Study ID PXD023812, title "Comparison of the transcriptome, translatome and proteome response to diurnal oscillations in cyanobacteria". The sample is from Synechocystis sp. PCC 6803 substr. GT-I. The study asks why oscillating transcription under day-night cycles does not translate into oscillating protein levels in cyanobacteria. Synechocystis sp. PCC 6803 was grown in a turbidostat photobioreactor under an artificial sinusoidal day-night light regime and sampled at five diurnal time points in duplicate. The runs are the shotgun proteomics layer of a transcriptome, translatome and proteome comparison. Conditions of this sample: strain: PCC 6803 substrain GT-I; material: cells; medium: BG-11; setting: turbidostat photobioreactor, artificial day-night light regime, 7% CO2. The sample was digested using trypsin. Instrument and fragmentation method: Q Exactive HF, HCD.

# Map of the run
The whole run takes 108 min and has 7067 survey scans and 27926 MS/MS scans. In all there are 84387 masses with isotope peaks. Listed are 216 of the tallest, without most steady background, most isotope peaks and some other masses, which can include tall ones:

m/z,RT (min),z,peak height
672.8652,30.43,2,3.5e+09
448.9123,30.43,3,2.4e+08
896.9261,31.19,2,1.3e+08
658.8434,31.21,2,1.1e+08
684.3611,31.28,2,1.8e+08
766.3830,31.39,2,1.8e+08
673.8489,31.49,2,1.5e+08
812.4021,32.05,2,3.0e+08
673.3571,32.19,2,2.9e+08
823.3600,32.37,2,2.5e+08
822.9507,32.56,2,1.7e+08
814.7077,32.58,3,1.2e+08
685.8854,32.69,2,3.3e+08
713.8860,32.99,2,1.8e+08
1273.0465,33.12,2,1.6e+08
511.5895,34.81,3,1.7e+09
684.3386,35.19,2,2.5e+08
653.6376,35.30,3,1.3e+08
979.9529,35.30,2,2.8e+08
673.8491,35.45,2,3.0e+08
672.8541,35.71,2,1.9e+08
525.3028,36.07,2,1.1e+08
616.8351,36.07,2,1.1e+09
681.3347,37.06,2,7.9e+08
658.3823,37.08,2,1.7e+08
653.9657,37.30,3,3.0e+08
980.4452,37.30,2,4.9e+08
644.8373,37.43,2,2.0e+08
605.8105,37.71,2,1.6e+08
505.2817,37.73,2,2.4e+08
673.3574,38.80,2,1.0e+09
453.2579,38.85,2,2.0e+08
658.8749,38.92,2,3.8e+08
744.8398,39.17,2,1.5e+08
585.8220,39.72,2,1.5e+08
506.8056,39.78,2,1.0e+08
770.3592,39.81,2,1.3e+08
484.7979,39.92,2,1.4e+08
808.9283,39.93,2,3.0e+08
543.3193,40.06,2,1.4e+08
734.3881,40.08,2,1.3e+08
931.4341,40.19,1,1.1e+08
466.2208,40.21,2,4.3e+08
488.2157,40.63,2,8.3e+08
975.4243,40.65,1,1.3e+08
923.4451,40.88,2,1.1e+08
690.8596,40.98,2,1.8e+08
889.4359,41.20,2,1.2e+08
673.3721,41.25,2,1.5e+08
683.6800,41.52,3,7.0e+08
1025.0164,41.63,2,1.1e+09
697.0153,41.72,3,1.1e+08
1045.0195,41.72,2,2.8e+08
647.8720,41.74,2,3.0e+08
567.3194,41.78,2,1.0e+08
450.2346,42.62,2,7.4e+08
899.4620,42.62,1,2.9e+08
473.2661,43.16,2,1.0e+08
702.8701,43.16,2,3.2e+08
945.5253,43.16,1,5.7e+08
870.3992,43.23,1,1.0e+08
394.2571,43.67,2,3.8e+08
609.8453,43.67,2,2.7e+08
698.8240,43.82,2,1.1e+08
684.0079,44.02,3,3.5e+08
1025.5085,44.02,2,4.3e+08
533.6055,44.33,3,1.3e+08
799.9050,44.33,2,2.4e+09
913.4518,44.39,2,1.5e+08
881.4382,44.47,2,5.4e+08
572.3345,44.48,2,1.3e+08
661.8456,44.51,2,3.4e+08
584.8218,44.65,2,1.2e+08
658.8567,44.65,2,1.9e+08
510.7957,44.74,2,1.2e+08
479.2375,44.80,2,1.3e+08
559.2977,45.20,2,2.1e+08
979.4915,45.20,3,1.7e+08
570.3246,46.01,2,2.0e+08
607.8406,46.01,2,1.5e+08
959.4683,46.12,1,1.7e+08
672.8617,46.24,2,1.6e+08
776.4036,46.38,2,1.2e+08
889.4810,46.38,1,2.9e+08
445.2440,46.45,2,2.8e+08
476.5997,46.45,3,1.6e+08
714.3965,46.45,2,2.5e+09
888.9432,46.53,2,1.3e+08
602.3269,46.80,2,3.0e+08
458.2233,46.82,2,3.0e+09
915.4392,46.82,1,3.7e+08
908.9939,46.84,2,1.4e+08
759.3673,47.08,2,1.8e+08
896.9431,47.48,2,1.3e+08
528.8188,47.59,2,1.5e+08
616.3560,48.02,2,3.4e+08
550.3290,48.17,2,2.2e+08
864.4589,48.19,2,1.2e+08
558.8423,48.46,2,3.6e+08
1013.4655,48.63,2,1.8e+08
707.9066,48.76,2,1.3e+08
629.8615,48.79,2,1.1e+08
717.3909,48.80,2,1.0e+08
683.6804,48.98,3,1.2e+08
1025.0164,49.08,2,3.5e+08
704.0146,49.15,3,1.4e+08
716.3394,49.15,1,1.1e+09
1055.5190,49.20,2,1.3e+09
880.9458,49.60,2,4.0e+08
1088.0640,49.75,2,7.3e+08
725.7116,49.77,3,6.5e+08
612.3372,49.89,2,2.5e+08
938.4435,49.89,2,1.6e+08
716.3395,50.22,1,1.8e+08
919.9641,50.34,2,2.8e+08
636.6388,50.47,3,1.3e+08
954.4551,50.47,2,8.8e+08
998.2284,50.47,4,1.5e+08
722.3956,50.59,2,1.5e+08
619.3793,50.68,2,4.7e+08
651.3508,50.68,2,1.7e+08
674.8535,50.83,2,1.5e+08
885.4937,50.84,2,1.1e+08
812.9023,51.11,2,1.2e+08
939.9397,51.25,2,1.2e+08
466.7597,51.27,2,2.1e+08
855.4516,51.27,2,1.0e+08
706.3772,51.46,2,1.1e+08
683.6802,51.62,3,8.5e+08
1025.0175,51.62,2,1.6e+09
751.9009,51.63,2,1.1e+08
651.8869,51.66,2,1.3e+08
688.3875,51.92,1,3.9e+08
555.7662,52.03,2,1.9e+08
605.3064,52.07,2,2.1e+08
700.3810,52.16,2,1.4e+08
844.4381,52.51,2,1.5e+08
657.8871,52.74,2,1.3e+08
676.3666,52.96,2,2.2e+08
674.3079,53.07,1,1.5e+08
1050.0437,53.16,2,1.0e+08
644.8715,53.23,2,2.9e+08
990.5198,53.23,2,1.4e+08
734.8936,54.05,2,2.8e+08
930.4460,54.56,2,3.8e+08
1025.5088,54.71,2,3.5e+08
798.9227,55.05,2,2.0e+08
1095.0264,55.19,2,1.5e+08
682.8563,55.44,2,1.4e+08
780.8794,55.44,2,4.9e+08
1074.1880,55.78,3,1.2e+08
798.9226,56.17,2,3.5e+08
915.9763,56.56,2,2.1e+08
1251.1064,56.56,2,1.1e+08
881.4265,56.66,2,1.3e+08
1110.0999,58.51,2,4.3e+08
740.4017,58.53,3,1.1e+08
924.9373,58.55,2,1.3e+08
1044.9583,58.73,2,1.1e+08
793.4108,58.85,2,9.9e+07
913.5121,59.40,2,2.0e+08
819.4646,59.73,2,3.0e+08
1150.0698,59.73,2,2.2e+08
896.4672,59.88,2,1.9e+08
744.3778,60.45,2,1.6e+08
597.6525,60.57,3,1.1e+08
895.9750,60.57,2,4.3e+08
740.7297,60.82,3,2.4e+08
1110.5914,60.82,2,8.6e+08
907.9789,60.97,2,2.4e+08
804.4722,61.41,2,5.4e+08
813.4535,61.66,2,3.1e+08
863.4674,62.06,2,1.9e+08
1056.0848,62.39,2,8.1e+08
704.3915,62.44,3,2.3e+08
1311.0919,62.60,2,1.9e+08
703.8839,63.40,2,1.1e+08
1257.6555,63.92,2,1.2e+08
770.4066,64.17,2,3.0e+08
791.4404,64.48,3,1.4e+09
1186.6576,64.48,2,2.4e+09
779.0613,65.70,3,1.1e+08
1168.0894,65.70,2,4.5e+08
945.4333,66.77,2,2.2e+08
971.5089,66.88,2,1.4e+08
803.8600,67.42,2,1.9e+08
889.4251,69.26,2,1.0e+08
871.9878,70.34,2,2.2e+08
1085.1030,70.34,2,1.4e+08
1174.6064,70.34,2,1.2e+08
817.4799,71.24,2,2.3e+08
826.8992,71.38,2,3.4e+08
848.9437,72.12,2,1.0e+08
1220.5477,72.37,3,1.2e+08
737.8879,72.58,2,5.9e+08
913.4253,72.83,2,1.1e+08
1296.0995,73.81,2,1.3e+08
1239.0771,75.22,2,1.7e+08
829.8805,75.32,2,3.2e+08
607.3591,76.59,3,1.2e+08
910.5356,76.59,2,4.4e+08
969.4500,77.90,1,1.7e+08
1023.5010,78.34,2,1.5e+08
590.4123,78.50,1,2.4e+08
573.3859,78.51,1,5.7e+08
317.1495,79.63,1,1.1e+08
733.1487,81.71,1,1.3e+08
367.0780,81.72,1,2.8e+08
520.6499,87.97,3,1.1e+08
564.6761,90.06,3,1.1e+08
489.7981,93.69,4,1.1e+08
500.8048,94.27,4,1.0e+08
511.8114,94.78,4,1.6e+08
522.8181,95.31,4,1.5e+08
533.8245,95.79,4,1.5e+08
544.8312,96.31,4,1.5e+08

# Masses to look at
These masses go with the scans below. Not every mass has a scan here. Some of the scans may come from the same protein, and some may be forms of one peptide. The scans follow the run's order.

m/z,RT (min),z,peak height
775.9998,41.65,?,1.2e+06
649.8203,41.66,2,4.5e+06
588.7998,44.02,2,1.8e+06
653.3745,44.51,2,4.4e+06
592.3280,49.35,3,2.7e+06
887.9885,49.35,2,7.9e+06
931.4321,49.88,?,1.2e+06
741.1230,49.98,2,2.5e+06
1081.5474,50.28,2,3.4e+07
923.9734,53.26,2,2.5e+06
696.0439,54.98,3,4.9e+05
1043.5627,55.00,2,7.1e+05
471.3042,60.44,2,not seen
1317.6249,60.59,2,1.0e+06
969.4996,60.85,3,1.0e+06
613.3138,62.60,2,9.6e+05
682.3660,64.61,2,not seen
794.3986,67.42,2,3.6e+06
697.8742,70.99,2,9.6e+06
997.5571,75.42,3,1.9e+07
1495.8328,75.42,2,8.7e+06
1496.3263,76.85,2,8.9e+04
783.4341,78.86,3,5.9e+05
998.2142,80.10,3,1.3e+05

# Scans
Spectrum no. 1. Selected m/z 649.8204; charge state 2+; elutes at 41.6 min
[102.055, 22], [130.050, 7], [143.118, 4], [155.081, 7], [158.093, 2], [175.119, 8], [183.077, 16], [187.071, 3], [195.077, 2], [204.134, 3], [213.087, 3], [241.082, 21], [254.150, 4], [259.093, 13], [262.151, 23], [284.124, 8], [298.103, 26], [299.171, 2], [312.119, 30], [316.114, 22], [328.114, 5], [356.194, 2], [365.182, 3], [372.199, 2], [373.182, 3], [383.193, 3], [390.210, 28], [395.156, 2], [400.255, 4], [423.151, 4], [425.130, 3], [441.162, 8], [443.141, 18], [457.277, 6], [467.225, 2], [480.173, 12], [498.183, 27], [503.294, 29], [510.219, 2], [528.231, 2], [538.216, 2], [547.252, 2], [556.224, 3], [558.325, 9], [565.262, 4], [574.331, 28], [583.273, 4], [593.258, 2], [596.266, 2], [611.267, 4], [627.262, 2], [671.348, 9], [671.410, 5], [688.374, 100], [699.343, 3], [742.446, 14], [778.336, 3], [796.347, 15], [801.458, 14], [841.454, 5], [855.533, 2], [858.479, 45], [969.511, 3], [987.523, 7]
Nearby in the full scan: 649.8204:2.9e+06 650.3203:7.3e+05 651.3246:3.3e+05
Interpretation: [Gln->pyro-Glu]-QAEEGINALQSR
Match confidence: very strong
From: Cell division protein FtsZ (ftsZ, P73456)
Assignments: [(102.055, "imm E"), (155.081, "a2"), (158.093, "y1-NH3"), (175.119, "y1"), (183.077, "b2"), (187.071, "int EG"), (241.082, "int EE-H2O"), (259.093, "int EE"), (262.151, "y2"), (284.124, "a3"), (298.103, "int EEG-H2O"), (299.171, "int INA"), (312.119, "b3"), (316.114, "int EEG"), (356.194, "int GINA"), (372.199, "y3-H2O"), (373.182, "y3-NH3"), (390.210, "y3"), (423.151, "b4-H2O"), (441.162, "b4"), (480.173, "b5-H2O"), (498.183, "b5"), (503.294, "y4"), (574.331, "y5"), (583.273, "a6"), (593.258, "b6-H2O"), (611.267, "b6"), (671.348, "y6-NH3"), (688.374, "y6"), (778.336, "b8-H2O"), (796.347, "b8"), (801.458, "y7"), (841.454, "y8-NH3"), (858.479, "y8"), (969.511, "y9-H2O"), (987.523, "y9")]

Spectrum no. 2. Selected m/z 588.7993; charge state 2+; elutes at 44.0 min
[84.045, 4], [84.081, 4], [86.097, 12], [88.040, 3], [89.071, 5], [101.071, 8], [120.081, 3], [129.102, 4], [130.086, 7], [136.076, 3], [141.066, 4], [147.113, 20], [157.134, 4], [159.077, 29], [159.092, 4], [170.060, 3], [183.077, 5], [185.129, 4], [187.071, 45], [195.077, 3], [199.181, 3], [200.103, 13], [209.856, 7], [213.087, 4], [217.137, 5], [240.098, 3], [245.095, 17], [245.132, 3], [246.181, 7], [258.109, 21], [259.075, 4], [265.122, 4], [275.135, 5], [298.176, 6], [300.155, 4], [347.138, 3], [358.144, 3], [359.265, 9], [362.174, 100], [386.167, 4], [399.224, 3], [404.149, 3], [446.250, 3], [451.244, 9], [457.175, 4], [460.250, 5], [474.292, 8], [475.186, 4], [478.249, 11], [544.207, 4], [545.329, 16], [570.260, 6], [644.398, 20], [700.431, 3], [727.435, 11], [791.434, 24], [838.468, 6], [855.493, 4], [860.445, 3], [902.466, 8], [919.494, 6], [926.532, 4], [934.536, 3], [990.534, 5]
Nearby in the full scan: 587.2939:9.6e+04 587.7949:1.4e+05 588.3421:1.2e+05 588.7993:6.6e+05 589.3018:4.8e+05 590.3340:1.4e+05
Interpretation: DAAQM[Oxidation]VADLVK
Match confidence: very strong
From: Universal stress protein Sll1654 (sll1654, P72817)
Assignments: [(84.045, "imm Q-NH3"), (84.081, "imm K-NH3"), (86.097, "imm L/I"), (88.040, "a1"), (101.071, "imm Q"), (129.102, "y1-H2O"), (130.086, "y1-NH3"), (147.113, "y1"), (159.077, "a2"), (187.071, "b2"), (200.103, "int AQ"), (240.098, "b3-H2O"), (246.181, "y2"), (258.109, "b3"), (300.155, "int ADL"), (347.138, "int AQM[Oxidation]"), (359.265, "y3"), (386.167, "b4"), (399.224, "int VADL"), (451.244, "y8-H2O^2"), (460.250, "y8^2"), (474.292, "y4"), (545.329, "y5"), (644.398, "y6"), (727.435, "y7-CH4SO"), (791.434, "y7"), (855.493, "y8-CH4SO"), (902.466, "y8-NH3"), (919.494, "y8"), (926.532, "y9-CH4SO"), (990.534, "y9")]

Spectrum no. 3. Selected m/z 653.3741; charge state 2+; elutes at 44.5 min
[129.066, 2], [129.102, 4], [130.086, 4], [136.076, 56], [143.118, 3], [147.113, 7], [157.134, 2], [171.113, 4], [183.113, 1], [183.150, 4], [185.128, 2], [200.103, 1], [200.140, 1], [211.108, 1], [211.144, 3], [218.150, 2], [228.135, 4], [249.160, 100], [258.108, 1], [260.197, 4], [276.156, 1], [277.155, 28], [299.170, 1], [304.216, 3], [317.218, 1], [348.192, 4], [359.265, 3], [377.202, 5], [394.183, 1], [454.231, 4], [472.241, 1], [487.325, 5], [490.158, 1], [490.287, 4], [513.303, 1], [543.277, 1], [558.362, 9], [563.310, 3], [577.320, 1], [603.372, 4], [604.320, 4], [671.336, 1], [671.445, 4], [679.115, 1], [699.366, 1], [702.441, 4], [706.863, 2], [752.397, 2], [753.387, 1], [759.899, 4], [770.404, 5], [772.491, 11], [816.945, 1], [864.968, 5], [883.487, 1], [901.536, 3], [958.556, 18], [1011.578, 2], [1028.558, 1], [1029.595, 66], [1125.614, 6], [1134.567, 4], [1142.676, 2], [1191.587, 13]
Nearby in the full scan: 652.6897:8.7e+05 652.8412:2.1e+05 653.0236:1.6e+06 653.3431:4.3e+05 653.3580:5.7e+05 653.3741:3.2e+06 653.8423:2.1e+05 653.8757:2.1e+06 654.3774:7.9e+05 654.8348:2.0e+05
Interpretation: YIAGETIAQVIK
Match confidence: very strong
From: L-glutamate gamma-semialdehyde dehydrogenase (putA, P74275)
Assignments: [(129.066, "int AG"), (129.102, "y1-H2O"), (130.086, "y1-NH3"), (136.076, "imm Y"), (147.113, "y1"), (157.134, "int IA-CO"), (185.128, "int IA"), (200.103, "int AQ"), (200.140, "int QV-CO"), (228.135, "int QV"), (249.160, "a2"), (258.108, "int AGE"), (260.197, "y2"), (277.155, "b2"), (299.170, "int AQV"), (348.192, "b3"), (359.265, "y3"), (487.325, "y4"), (558.362, "y5"), (671.445, "y6"), (772.491, "y7"), (901.536, "y8"), (958.556, "y9"), (1011.578, "y10-H2O"), (1029.595, "y10"), (1142.676, "y11")]

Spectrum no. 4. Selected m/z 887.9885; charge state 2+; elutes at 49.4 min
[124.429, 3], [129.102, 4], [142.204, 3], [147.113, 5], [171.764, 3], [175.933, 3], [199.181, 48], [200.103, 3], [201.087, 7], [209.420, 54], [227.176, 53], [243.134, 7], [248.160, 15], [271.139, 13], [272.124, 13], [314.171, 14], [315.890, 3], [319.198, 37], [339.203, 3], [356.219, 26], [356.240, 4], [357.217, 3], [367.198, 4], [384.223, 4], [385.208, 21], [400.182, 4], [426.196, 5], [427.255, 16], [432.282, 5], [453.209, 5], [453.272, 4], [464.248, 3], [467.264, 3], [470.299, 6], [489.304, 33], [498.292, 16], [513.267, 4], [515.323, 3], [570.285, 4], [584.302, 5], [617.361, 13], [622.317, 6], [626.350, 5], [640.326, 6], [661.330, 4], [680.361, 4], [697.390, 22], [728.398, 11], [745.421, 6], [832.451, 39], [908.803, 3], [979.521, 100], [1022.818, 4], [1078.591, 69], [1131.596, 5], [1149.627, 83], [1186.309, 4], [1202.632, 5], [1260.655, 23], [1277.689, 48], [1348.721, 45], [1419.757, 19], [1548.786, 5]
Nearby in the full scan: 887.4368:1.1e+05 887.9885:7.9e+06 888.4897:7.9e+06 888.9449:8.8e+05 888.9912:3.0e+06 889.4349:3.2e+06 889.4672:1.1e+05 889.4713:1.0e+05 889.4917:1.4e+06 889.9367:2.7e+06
Interpretation: LLEAAQAVFSQQGIATK
Match confidence: very strong
From: Universal stress protein Sll1654 (sll1654, P72817)
Assignments: [(129.102, "y1-H2O"), (147.113, "y1"), (199.181, "a2"), (200.103, "int AQ"), (201.087, "int EA"), (227.176, "b2"), (243.134, "int LE"), (248.160, "y2"), (271.139, "int AAQ"), (272.124, "int EAA"), (314.171, "int LEA"), (319.198, "y3"), (356.219, "b3"), (385.208, "int LEAA"), (400.182, "int EAAQ"), (427.255, "b4"), (432.282, "y4"), (470.299, "a5"), (489.304, "y5"), (498.292, "b5"), (617.361, "y6"), (626.350, "b6"), (680.361, "b7-NH3"), (697.390, "b7"), (728.398, "y7-NH3"), (745.421, "y7"), (832.451, "y8"), (979.521, "y9"), (1078.591, "y10"), (1149.627, "y11"), (1260.655, "y12-NH3"), (1277.689, "y12"), (1348.721, "y13"), (1419.757, "y14")]

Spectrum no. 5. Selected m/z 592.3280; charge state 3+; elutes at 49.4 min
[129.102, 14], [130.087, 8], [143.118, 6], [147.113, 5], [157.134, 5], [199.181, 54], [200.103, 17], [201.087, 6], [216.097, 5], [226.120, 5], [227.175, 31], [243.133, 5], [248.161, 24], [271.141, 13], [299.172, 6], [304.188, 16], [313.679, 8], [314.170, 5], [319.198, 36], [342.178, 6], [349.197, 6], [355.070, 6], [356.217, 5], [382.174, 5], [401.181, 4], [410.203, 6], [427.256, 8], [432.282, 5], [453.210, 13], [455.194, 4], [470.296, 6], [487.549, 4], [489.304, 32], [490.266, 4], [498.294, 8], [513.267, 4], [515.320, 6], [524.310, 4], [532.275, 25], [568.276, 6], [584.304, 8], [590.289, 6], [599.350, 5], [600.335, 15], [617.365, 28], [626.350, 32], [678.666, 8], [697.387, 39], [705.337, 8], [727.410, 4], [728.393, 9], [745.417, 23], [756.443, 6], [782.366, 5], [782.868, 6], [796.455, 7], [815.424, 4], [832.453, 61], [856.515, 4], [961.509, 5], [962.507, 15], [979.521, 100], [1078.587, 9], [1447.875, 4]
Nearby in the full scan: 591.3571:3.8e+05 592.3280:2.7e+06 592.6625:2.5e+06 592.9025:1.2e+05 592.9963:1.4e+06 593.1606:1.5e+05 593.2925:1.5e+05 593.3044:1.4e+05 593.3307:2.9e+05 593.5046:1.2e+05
The same neutral mass as scan 4, in a different charge state and at about the same time. Recurring here: scan 4's y3, y4, y5, y6, y7, y8, y9 and y10.
Interpretation: LLEAAQAVFSQQGIATK
Match confidence: very strong
From: Universal stress protein Sll1654 (sll1654, P72817)
Assignments: [(129.102, "y1-H2O"), (130.087, "y1-NH3"), (147.113, "y1"), (199.181, "a2"), (200.103, "int AQ"), (201.087, "int EA"), (216.097, "int SQ"), (227.175, "b2"), (243.133, "int LE"), (248.161, "y2"), (271.141, "int AAQ"), (299.172, "int QAV"), (314.170, "int LEA"), (319.198, "y3"), (342.178, "int AAQA"), (356.217, "b3"), (401.181, "int SQQG"), (427.256, "b4"), (432.282, "y4"), (470.296, "a5"), (489.304, "y5"), (490.266, "y9^2"), (498.294, "b5"), (599.350, "y6-H2O"), (600.335, "y6-NH3"), (617.365, "y6"), (626.350, "b6"), (697.387, "b7"), (727.410, "y7-H2O"), (728.393, "y7-NH3"), (745.417, "y7"), (796.455, "b8"), (815.424, "y8-NH3"), (832.453, "y8"), (961.509, "y9-H2O"), (979.521, "y9"), (1078.587, "y10")]

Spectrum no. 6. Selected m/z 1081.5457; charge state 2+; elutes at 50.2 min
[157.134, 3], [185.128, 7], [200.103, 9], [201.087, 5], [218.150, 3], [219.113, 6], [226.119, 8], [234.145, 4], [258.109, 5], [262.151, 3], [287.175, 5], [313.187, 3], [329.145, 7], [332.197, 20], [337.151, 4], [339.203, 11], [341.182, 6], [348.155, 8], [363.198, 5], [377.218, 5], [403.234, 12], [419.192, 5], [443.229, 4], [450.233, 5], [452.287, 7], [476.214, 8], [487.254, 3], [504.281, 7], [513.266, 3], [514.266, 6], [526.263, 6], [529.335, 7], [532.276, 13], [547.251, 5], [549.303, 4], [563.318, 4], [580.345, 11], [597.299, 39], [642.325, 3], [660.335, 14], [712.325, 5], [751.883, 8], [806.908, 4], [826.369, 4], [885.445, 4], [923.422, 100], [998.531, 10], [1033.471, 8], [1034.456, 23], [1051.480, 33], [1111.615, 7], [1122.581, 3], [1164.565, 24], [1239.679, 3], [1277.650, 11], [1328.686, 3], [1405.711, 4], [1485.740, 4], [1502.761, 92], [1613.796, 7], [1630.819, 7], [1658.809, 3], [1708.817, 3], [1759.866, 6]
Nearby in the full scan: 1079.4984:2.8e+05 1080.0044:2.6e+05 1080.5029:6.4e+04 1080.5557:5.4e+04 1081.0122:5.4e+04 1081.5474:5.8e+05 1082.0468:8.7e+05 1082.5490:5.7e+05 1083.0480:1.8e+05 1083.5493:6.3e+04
Interpretation: [Acetyl]-VAQIDSQQQYEQATQAIAK
Match confidence: weak
From: L-glutamate gamma-semialdehyde dehydrogenase (putA, P74275), if the peptide is right
Assignments: [(185.128, "a2"), (218.150, "y2"), (313.187, "a3"), (341.182, "b3"), (1122.581, "y10"), (1708.817, "y15")]
Likely interfering peptide: ALFAEQPQLIQPGGNAYTSR [z=2] - y2 262.151, b3 332.197, y3 363.198, b4 403.234, y4 526.263, b5 532.276, y5 597.299, b6 660.335, b8 885.445, b9 998.531, b10 1111.615, b11 1239.679

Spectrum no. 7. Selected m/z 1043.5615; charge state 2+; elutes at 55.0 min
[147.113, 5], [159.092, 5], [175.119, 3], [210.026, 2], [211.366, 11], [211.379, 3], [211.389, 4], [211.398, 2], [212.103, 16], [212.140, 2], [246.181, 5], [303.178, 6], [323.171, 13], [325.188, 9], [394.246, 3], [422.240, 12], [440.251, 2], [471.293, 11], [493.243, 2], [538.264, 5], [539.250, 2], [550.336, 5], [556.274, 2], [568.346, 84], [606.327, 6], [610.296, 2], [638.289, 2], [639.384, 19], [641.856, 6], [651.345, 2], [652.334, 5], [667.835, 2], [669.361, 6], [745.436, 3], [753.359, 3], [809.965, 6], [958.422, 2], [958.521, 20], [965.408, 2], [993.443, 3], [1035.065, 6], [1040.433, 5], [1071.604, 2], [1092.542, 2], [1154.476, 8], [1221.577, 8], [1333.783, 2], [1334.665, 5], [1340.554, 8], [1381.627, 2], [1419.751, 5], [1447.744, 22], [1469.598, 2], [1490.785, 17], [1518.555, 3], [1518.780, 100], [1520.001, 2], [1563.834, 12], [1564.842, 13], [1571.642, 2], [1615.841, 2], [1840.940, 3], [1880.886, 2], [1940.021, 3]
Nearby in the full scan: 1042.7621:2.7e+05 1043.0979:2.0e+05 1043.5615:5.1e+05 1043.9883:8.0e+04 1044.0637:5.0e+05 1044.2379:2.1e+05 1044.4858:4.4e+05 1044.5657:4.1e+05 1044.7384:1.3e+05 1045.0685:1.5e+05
Interpretation: [Gln->pyro-Glu]-QNLEERPIEELIAPPQVK
Match confidence: very strong
From: L-glutamate gamma-semialdehyde dehydrogenase (putA, P74275)
Assignments: [(147.113, "y1"), (246.181, "y2"), (323.171, "int PPQ"), (325.188, "int PQV"), (422.240, "int PPQV"), (471.293, "y4"), (538.264, "b9-NH3^2"), (568.346, "y5"), (639.384, "y6"), (667.835, "b11^2"), (745.436, "y13^2"), (753.359, "b6"), (809.965, "y14^2"), (1035.065, "parent-NH3^2"), (1092.542, "b9"), (1221.577, "b10"), (1333.783, "y12"), (1334.665, "b11"), (1419.751, "a12"), (1447.744, "b12"), (1490.785, "a13"), (1518.780, "b13"), (1615.841, "b14"), (1840.940, "b16"), (1940.021, "b17")]

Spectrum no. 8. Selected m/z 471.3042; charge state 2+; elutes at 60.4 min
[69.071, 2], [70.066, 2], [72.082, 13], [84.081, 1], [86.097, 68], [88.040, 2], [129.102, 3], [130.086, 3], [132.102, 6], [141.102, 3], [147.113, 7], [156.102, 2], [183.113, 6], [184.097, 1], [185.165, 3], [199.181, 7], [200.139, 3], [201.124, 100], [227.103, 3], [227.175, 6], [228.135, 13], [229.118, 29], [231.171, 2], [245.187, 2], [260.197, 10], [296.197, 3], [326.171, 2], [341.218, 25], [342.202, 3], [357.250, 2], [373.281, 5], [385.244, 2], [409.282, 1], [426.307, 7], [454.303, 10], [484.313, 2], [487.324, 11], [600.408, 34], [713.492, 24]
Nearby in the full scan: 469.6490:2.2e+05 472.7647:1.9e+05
Interpretation: DLILNILK
Match confidence: very strong
From: L-glutamate gamma-semialdehyde dehydrogenase (putA, P74275)
Assignments: [(84.081, "imm K-NH3"), (86.097, "imm L/I"), (88.040, "a1"), (129.102, "y1-H2O"), (130.086, "y1-NH3"), (147.113, "y1"), (199.181, "int LI-CO"), (200.139, "int LN-CO"), (201.124, "a2"), (227.175, "int LI"), (228.135, "int LN"), (229.118, "b2"), (260.197, "y2"), (341.218, "int ILN"), (342.202, "b3"), (357.250, "y6^2"), (373.281, "y3"), (454.303, "int LILN"), (487.324, "y4"), (600.408, "y5"), (713.492, "y6")]

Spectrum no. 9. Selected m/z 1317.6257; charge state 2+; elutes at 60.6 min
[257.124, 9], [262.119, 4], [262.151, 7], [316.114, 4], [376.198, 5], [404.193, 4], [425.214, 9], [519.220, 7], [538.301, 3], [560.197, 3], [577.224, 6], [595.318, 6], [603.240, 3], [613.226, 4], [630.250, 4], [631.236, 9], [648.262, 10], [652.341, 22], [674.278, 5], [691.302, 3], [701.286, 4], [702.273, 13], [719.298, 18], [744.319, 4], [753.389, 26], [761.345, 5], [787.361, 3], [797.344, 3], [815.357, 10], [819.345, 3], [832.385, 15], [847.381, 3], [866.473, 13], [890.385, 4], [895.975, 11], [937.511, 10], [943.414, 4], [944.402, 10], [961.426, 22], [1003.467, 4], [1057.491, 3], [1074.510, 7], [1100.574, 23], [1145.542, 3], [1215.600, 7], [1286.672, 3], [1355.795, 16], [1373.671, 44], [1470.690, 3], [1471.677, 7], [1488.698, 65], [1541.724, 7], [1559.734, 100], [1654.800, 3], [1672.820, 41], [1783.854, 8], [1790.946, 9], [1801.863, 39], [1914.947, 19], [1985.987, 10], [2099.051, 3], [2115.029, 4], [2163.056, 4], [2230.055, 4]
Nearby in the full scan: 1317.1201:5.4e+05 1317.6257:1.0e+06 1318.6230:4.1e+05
Interpretation: AANFDEALEIAN[Deamidated]GTDYALTGGLYSR at M+1
Match confidence: strong
From: L-glutamate gamma-semialdehyde dehydrogenase (putA, P74275)
Assignments: [(257.124, "b3"), (262.119, "int NF"), (262.151, "y2"), (316.114, "int DEA"), (376.198, "a4"), (404.193, "b4"), (425.214, "y3"), (519.220, "b5"), (538.301, "y4"), (595.318, "y5"), (630.250, "b6-H2O"), (631.236, "b6-NH3"), (648.262, "b6"), (652.341, "y6"), (691.302, "a7"), (701.286, "b7-H2O"), (702.273, "b7-NH3"), (719.298, "b7"), (753.389, "y7"), (815.357, "b8-NH3"), (832.385, "b8"), (866.473, "y8"), (937.511, "y9"), (943.414, "b9-H2O"), (944.402, "b9-NH3"), (961.426, "b9"), (1057.491, "b10-NH3"), (1074.510, "b10"), (1100.574, "y10"), (1145.542, "b11"), (1215.600, "y11"), (1373.671, "y13"), (1470.690, "y14-H2O"), (1471.677, "y14-NH3"), (1488.698, "y14"), (1541.724, "y15-H2O"), (1559.734, "y15"), (1654.800, "y16-H2O"), (1672.820, "y16"), (1783.854, "y17-H2O"), (1801.863, "y17"), (1914.947, "y18"), (1985.987, "y19"), (2115.029, "y20"), (2230.055, "y21")]

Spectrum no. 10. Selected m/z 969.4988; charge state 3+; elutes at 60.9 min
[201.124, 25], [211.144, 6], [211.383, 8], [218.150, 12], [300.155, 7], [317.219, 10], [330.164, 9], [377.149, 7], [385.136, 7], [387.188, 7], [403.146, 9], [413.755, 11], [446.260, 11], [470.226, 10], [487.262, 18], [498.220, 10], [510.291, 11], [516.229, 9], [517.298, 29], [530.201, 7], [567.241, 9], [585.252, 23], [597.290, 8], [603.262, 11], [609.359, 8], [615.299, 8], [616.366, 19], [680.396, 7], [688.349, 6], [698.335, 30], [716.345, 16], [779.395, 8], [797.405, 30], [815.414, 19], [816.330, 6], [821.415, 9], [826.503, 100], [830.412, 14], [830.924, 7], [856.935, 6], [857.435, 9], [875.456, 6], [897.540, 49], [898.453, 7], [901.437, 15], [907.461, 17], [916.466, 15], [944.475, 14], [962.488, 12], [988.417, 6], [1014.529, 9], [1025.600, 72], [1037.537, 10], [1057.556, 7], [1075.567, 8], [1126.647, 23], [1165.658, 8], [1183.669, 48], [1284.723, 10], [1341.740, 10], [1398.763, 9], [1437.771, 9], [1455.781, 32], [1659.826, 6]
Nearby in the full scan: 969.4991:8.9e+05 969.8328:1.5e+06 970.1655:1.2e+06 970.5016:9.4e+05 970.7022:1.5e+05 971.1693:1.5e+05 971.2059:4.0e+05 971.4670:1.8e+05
Interpretation: SLEGTDLVFITAGM[Oxidation]GGGTGTGAAPIVAEVAK
Match confidence: very strong
From: Cell division protein FtsZ (ftsZ, P73456)
Assignments: [(201.124, "b2"), (211.144, "int PI"), (218.150, "y2"), (300.155, "int LEG"), (317.219, "y3"), (330.164, "b3"), (377.149, "int TAGM[Oxidation]"), (387.188, "b4"), (403.146, "int EGTD"), (413.755, "y8^2"), (446.260, "y4"), (470.226, "b5-H2O"), (510.291, "int PIVAE"), (517.298, "y5"), (585.252, "b6-H2O"), (603.262, "b6"), (609.359, "int PIVAEV"), (616.366, "y6"), (688.349, "a7"), (698.335, "b7-H2O"), (716.345, "b7"), (797.405, "b8-H2O"), (815.414, "b8"), (821.415, "y19-H2O^2"), (826.503, "y8"), (856.935, "y20-H2O^2"), (857.435, "y20-NH3^2"), (897.540, "y9"), (907.461, "y21-H2O^2"), (916.466, "y21^2"), (944.475, "b9-H2O"), (962.488, "b9"), (1025.600, "y11"), (1037.537, "y23-H2O^2"), (1057.556, "b10-H2O"), (1075.567, "b10"), (1126.647, "y12"), (1165.658, "y13-H2O"), (1183.669, "y13"), (1284.723, "y14"), (1341.740, "y15"), (1398.763, "y16"), (1437.771, "y17-H2O"), (1455.781, "y17"), (1659.826, "y19")]

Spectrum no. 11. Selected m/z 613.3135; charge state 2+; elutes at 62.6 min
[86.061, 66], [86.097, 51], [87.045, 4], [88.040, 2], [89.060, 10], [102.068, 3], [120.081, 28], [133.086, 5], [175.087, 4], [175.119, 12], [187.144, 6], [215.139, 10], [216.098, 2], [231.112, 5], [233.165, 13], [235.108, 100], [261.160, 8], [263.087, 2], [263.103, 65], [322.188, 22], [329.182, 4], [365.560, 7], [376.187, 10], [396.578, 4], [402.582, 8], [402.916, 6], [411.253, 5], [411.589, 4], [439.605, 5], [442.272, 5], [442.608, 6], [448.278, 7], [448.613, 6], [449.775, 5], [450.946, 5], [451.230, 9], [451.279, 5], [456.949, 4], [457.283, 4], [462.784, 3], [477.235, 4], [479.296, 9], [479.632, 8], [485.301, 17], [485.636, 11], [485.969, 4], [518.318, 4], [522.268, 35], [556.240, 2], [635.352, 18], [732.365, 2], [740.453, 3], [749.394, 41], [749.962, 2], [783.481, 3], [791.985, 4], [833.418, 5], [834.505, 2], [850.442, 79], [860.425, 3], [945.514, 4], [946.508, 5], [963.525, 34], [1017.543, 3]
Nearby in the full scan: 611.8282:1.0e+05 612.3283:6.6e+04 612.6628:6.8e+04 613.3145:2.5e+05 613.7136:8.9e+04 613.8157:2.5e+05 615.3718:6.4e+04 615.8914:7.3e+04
Interpretation: DFLTNLAEFR
Match confidence: very strong
From: Slr1818 protein (slr1818, P73706)
Assignments: [(86.097, "imm L/I"), (88.040, "a1"), (120.081, "imm F"), (175.119, "y1"), (187.144, "int LT-CO"), (215.139, "int LT"), (216.098, "int TN"), (233.165, "int FL-CO"), (235.108, "a2"), (261.160, "int FL"), (263.103, "b2"), (322.188, "y2"), (329.182, "int LTN"), (376.187, "b3"), (451.230, "y3"), (477.235, "b4"), (522.268, "y4"), (635.352, "y5"), (732.365, "y6-NH3"), (749.394, "y6"), (833.418, "y7-NH3"), (850.442, "y7"), (945.514, "y8-H2O"), (946.508, "y8-NH3"), (963.525, "y8")]

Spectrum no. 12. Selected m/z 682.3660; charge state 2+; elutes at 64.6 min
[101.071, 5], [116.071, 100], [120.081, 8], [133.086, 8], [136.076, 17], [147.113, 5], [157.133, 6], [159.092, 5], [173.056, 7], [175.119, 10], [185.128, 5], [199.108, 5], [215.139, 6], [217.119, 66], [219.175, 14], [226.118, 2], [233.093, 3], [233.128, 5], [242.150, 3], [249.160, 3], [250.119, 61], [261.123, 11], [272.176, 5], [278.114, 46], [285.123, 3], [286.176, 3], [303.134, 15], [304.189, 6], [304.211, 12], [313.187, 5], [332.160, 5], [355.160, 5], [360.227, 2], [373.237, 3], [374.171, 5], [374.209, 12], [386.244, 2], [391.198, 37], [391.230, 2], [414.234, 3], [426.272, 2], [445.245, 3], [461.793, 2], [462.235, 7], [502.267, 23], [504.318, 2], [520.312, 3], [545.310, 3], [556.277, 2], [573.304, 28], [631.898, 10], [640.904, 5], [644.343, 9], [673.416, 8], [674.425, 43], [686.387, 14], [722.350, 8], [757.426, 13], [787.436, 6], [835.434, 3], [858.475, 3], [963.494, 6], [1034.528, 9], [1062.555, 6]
Interpretation: NYIAPYLQAITP
Match confidence: very strong
From: Slr0023 protein (slr0023, Q55441)
Assignments: [(101.071, "imm Q"), (116.071, "y1"), (136.076, "imm Y"), (157.133, "int IA-CO"), (185.128, "int IA"), (199.108, "y2-H2O"), (215.139, "int IT"), (217.119, "y2"), (233.128, "int PY-CO"), (242.150, "int LQ"), (250.119, "a2"), (261.123, "int PY"), (278.114, "b2"), (286.176, "int AIT"), (313.187, "int LQA"), (332.160, "int APY"), (374.171, "b3-NH3"), (374.209, "int PYL"), (391.198, "b3"), (414.234, "int QAIT"), (426.272, "int LQAI"), (445.245, "int YIAP"), (462.235, "b4"), (502.267, "int PYLQ"), (573.304, "int PYLQA"), (686.387, "int PYLQAI"), (722.350, "b6"), (787.436, "y7-H2O"), (835.434, "b7"), (963.494, "b8"), (1034.528, "b9")]

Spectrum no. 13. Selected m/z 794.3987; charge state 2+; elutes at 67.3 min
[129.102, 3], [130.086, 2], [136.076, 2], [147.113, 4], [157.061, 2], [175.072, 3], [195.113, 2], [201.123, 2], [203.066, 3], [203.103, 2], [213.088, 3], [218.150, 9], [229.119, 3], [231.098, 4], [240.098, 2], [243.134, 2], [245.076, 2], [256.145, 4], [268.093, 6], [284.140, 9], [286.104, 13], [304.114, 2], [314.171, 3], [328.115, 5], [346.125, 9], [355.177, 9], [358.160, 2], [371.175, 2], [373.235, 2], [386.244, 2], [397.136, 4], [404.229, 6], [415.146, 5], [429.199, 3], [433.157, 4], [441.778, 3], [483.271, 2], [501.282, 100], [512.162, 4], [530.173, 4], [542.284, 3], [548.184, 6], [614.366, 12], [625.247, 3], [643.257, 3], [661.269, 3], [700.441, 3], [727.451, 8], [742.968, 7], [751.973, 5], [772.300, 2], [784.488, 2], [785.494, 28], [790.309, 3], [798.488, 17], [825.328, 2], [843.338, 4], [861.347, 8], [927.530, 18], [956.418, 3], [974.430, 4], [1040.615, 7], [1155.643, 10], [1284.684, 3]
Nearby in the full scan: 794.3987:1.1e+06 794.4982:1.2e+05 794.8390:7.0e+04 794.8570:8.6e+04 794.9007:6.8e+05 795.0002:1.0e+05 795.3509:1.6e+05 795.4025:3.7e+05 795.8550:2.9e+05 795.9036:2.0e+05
Interpretation: DSTEDLEALIPWAK
Match confidence: very strong
From: L-glutamate gamma-semialdehyde dehydrogenase (putA, P74275)
Assignments: [(129.102, "y1-H2O"), (130.086, "y1-NH3"), (147.113, "y1"), (175.072, "a2"), (201.123, "y2-NH3"), (203.066, "b2"), (203.103, "int TE-CO"), (213.088, "int TE-H2O"), (218.150, "y2"), (229.119, "int DL"), (231.098, "int TE"), (243.134, "int LE"), (245.076, "int ED"), (256.145, "int PW-CO"), (284.140, "int PW"), (286.104, "b3-H2O"), (304.114, "b3"), (314.171, "int LEA"), (328.115, "int TED-H2O"), (346.125, "int TED"), (355.177, "int PWA"), (358.160, "int EDL"), (404.229, "y3"), (415.146, "b4-H2O"), (429.199, "int DLEA"), (433.157, "b4"), (483.271, "y4-H2O"), (501.282, "y4"), (530.173, "b5-H2O"), (548.184, "b5"), (614.366, "y5"), (643.257, "b6-H2O"), (661.269, "b6"), (727.451, "y6"), (772.300, "b7-H2O"), (790.309, "b7"), (798.488, "y7"), (843.338, "b8-H2O"), (861.347, "b8"), (927.530, "y8"), (956.418, "b9-H2O"), (974.430, "b9"), (1040.615, "y9"), (1155.643, "y10"), (1284.684, "y11")]

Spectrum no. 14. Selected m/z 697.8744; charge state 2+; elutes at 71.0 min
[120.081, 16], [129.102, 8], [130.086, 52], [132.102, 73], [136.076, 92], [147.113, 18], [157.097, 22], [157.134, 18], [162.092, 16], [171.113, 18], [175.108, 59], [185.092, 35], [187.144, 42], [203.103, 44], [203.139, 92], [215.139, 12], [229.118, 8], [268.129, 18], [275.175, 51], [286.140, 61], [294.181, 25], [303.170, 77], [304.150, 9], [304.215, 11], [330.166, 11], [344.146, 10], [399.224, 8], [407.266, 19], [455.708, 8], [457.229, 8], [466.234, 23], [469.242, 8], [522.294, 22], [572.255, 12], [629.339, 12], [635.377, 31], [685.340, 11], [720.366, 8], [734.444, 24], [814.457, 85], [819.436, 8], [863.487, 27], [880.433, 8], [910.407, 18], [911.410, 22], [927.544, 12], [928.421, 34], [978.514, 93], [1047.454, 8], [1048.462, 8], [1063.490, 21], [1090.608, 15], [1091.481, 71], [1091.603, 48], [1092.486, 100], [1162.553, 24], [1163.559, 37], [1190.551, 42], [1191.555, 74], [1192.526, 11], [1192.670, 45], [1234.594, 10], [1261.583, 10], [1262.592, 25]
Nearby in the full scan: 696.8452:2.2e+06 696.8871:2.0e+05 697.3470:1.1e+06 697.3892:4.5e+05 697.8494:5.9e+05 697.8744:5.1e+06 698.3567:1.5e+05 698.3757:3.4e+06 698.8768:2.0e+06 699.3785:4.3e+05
Interpretation: TTTLDEVLDLFK
Match confidence: very strong
From: Slr1818 protein (slr1818, P73706)
Assignments: [(120.081, "imm F"), (129.102, "y1-H2O"), (130.086, "y1-NH3"), (147.113, "y1"), (175.108, "a2"), (185.092, "b2-H2O"), (203.103, "b2"), (286.140, "b3-H2O"), (294.181, "y2"), (304.150, "b3"), (330.166, "int TLD"), (344.146, "int DEV"), (399.224, "b4-H2O"), (407.266, "y3"), (457.229, "int LDEV"), (522.294, "y4"), (635.377, "y5"), (734.444, "y6"), (863.487, "y7"), (978.514, "y8"), (1091.603, "y9")]

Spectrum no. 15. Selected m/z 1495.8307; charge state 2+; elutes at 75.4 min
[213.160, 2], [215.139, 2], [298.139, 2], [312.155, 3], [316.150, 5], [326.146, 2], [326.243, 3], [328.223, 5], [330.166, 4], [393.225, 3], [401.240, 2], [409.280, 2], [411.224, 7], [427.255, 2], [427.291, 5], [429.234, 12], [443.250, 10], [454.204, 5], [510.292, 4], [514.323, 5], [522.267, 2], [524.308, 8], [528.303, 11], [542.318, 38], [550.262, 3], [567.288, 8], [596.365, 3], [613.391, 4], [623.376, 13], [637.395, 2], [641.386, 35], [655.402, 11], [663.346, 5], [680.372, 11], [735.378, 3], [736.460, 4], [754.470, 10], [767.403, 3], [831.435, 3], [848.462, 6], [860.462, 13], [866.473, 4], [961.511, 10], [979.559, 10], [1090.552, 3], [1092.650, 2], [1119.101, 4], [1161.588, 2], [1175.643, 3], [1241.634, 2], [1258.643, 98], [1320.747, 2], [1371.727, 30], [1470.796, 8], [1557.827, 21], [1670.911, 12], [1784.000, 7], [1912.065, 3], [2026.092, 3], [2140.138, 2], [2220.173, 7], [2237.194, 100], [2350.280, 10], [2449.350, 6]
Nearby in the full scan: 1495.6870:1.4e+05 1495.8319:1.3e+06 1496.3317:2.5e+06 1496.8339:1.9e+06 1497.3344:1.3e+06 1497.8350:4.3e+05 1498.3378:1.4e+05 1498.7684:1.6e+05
Interpretation: VDTLIVIPNNQLLSVIPAETPLQEAFR
Match confidence: very strong
From: Cell division protein FtsZ (ftsZ, P73456)
Assignments: [(213.160, "int IV"), (215.139, "int TL"), (298.139, "b3-H2O"), (312.155, "int DTL-H2O"), (316.150, "b3"), (326.146, "int PNN"), (326.243, "int LIV"), (328.223, "int TLI"), (330.166, "int DTL"), (393.225, "y3"), (401.240, "a4"), (411.224, "b4-H2O"), (427.291, "int TLIV"), (429.234, "b4"), (443.250, "int DTLI"), (454.204, "int PNNQ"), (514.323, "a5"), (522.267, "y4"), (524.308, "b5-H2O"), (542.318, "b5"), (567.288, "int PNNQL"), (613.391, "a6"), (623.376, "b6-H2O"), (641.386, "b6"), (680.372, "int PNNQLL"), (736.460, "b7-H2O"), (754.470, "b7"), (860.462, "y7"), (961.511, "y8"), (1090.552, "y9"), (1119.101, "y20^2"), (1161.588, "y10"), (1175.643, "y21^2"), (1258.643, "y11"), (1320.747, "b12"), (1371.727, "y12"), (1470.796, "y13"), (1557.827, "y14"), (1670.911, "y15"), (1784.000, "y16"), (1912.065, "y17"), (2026.092, "y18"), (2140.138, "y19"), (2220.173, "y20-NH3"), (2237.194, "y20"), (2350.280, "y21"), (2449.350, "y22")]

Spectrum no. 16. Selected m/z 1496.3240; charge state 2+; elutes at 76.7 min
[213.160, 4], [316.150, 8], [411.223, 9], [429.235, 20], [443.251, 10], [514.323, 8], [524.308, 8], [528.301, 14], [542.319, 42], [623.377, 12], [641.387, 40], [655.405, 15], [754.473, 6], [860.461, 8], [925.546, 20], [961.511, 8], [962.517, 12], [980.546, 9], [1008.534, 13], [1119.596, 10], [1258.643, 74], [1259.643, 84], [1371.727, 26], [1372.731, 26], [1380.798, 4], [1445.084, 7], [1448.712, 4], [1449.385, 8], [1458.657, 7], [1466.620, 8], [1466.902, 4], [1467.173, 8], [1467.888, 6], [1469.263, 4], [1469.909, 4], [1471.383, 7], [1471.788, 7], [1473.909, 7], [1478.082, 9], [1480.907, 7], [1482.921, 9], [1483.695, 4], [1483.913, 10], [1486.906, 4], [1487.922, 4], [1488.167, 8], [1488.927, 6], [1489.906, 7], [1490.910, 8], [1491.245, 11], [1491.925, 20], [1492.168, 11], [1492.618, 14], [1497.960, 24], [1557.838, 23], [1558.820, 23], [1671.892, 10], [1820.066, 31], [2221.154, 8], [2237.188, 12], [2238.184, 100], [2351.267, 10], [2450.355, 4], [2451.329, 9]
Interpretation: VDTLIVIPNN[Deamidated]QLLSVIPAETPLQEAFR
Match confidence: very weak
Could also be: VDTLIVIPN[Deamidated]NQLLSVIPAETPLQEAFR - very weak
Localization is not certain.
From: Cell division protein FtsZ (ftsZ, P73456), if the peptide is right
Assignments, assuming the first: [(213.160, "int IV"), (316.150, "b3"), (411.223, "b4-H2O"), (429.235, "b4"), (443.251, "int DTLI"), (514.323, "a5"), (524.308, "b5-H2O"), (542.319, "b5"), (623.377, "b6-H2O"), (641.387, "b6"), (754.473, "b7"), (860.461, "y7"), (961.511, "y8"), (1119.596, "y20^2"), (1258.643, "y11"), (1259.643, "y11 isotope"), (1371.727, "y12"), (1372.731, "y12 isotope"), (1557.838, "y14"), (2221.154, "y20-NH3"), (2238.184, "y20"), (2351.267, "y21")]

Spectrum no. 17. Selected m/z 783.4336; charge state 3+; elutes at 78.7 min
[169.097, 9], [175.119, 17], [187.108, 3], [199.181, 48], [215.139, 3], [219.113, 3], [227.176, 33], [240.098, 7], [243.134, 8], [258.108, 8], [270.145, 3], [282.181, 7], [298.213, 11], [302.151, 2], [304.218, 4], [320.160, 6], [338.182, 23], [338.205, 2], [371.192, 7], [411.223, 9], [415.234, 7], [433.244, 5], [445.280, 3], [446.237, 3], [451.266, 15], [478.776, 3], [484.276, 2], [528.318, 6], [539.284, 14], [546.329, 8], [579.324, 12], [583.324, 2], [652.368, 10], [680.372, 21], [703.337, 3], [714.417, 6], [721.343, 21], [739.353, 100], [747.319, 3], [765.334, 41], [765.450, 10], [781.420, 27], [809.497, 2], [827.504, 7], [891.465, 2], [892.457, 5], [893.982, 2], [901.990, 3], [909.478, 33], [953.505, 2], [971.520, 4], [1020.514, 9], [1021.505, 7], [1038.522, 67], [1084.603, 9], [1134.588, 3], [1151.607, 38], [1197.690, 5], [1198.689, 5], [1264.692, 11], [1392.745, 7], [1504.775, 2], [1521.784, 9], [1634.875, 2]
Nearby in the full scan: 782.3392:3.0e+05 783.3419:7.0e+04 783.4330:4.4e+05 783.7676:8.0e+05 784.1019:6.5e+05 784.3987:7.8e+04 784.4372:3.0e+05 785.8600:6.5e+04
Interpretation: IIAFTPAIEQLIEQTTQLYR
Match confidence: very strong
From: Slr0023 protein (slr0023, Q55441)
Assignments: [(169.097, "int PA"), (175.119, "y1"), (199.181, "a2"), (215.139, "int IE-CO"), (219.113, "int AF"), (227.176, "b2"), (240.098, "int EQ-H2O"), (243.134, "int IE"), (258.108, "int EQ"), (270.145, "int TPA"), (282.181, "int PAI"), (298.213, "b3"), (302.151, "int AFT-H2O"), (320.160, "int AFT"), (338.182, "y2"), (371.192, "int IEQ"), (411.223, "int PAIE"), (433.244, "int IAFT"), (445.280, "b4"), (446.237, "y7-H2O^2"), (451.266, "y3"), (484.276, "int IEQL"), (528.318, "b5-H2O"), (539.284, "int PAIEQ"), (546.329, "b5"), (579.324, "y4"), (652.368, "int PAIEQL"), (680.372, "y5"), (714.417, "b7"), (781.420, "y6"), (809.497, "b8-H2O"), (827.504, "b8"), (891.465, "y7-H2O"), (892.457, "y7-NH3"), (901.990, "y15^2"), (909.478, "y7"), (1020.514, "y8-H2O"), (1021.505, "y8-NH3"), (1038.522, "y8"), (1084.603, "b10"), (1134.588, "y9-NH3"), (1151.607, "y9"), (1197.690, "b11"), (1198.689, "b11 isotope"), (1264.692, "y10"), (1392.745, "y11"), (1504.775, "y12-NH3"), (1521.784, "y12"), (1634.875, "y13")]

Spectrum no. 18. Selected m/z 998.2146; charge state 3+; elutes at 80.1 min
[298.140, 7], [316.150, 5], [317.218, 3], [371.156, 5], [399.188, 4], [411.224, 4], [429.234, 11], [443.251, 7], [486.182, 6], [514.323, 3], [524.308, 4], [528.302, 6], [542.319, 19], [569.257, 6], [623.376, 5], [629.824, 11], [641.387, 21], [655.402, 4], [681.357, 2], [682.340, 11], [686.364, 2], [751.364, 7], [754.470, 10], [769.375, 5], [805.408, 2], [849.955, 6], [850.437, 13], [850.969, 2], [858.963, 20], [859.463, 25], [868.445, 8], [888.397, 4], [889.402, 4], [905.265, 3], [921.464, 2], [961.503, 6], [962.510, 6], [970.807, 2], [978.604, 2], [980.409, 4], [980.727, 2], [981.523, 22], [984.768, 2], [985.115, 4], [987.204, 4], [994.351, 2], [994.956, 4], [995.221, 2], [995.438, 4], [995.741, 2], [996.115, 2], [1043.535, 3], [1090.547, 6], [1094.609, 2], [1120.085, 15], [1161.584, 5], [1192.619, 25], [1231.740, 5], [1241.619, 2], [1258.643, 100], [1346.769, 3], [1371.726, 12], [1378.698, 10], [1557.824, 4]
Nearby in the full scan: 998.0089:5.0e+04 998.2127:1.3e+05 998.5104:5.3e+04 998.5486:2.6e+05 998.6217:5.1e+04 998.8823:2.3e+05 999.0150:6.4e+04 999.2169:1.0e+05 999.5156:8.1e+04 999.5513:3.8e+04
Compared with scan 15, the neutral mass is about 1.98 Da heavier. Shared peaks include that scan's b6, b7, y8, y9, y10, y11, y12 and y14. Shifted by that mass, divided by the ion's charge: scan 15's y20^2 to 1120.085.
Interpretation: VDTLIVIPN[Deamidated]N[Deamidated]QLLSVIPAETPLQEAFR
Match confidence: weak
Could also be: VDTLIVIPN[Deamidated]NQ[Deamidated]LLSVIPAETPLQEAFR - very weak; VDTLIVIPNN[Deamidated]Q[Deamidated]LLSVIPAETPLQEAFR - very weak
Localization is not certain.
From: Cell division protein FtsZ (ftsZ, P73456)
Assignments, assuming the first: [(298.140, "b3-H2O"), (316.150, "b3"), (399.188, "int PAET"), (411.224, "b4-H2O"), (429.234, "b4"), (443.251, "int DTLI"), (514.323, "a5"), (524.308, "b5-H2O"), (542.319, "b5"), (569.257, "int PN[Deamidated]N[Deamidated]QL"), (623.376, "b6-H2O"), (629.824, "y11^2"), (641.387, "b6"), (682.340, "int PN[Deamidated]N[Deamidated]QLL"), (686.364, "y12^2"), (754.470, "b7"), (961.503, "y8"), (962.510, "y8 isotope"), (1090.547, "y9"), (1120.085, "y20^2"), (1161.584, "y10"), (1192.619, "b11-NH3"), (1241.619, "y11-NH3"), (1258.643, "y11"), (1371.726, "y12"), (1557.824, "y14")]

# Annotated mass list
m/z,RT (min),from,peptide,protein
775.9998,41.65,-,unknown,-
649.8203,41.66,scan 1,[Gln->pyro-Glu]-QAEEGINALQSR,ftsZ
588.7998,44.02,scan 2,DAAQM[Oxidation]VADLVK,sll1654
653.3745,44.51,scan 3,YIAGETIAQVIK,putA
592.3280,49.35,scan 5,LLEAAQAVFSQQGIATK,sll1654
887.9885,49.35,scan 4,LLEAAQAVFSQQGIATK,sll1654
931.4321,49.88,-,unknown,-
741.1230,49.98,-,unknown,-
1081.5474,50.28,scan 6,[Acetyl]-VAQIDSQQQYEQATQAIAK (uncertain),"putA, if the peptide is right"
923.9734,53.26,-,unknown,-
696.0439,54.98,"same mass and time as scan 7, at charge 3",[Gln->pyro-Glu]-QNLEERPIEELIAPPQVK,putA
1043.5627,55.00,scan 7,[Gln->pyro-Glu]-QNLEERPIEELIAPPQVK,putA
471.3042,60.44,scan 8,DLILNILK,putA
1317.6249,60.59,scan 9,AANFDEALEIAN[Deamidated]GTDYALTGGLYSR at M+1,putA
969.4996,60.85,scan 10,SLEGTDLVFITAGM[Oxidation]GGGTGTGAAPIVAEVAK,ftsZ
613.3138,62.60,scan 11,DFLTNLAEFR,Slr1818 protein (P73706)
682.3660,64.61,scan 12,NYIAPYLQAITP,Slr0023 protein (Q55441)
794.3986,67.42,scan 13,DSTEDLEALIPWAK,putA
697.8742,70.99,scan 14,TTTLDEVLDLFK,Slr1818 protein (P73706)
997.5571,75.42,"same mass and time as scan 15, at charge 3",VDTLIVIPNNQLLSVIPAETPLQEAFR,ftsZ
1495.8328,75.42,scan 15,VDTLIVIPNNQLLSVIPAETPLQEAFR,ftsZ
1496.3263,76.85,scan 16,VDTLIVIPNN[Deamidated]QLLSVIPAETPLQEAFR (only a guess),"ftsZ, if the peptide is right"
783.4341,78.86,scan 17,IIAFTPAIEQLIEQTTQLYR,Slr0023 protein (Q55441)
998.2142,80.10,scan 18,VDTLIVIPN[Deamidated]N[Deamidated]QLLSVIPAETPLQEAFR (site uncertain),ftsZ

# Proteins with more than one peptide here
- Scans 1, 10, 15 and 18: 3 peptides of Cell division protein FtsZ (ftsZ, P73456). These scans cover residues 147-177 and 201-239 of its 430 residues. Scan 16 may belong here too.
- Scans 2, 4 and 5: 2 peptides of Universal stress protein Sll1654 (sll1654, P72817). These scans cover residues 38-48 and 83-99 of its 157 residues.
- Scans 3, 7, 8, 9 and 13: 5 peptides of L-glutamate gamma-semialdehyde dehydrogenase (putA, P74275). These scans cover residues 127-138, 257-264, 288-301, 442-459 and 889-913 of its 990 residues. Scan 6 may belong here too.
- Scans 11 and 14: 2 peptides of Slr1818 protein (slr1818, P73706). These scans cover residues 2-13 and 136-145 of its 201 residues.
- Scans 12 and 17: 2 peptides of Slr0023 protein (slr0023, Q55441). These scans cover residues 119-138 and 193-204 of its 204 residues.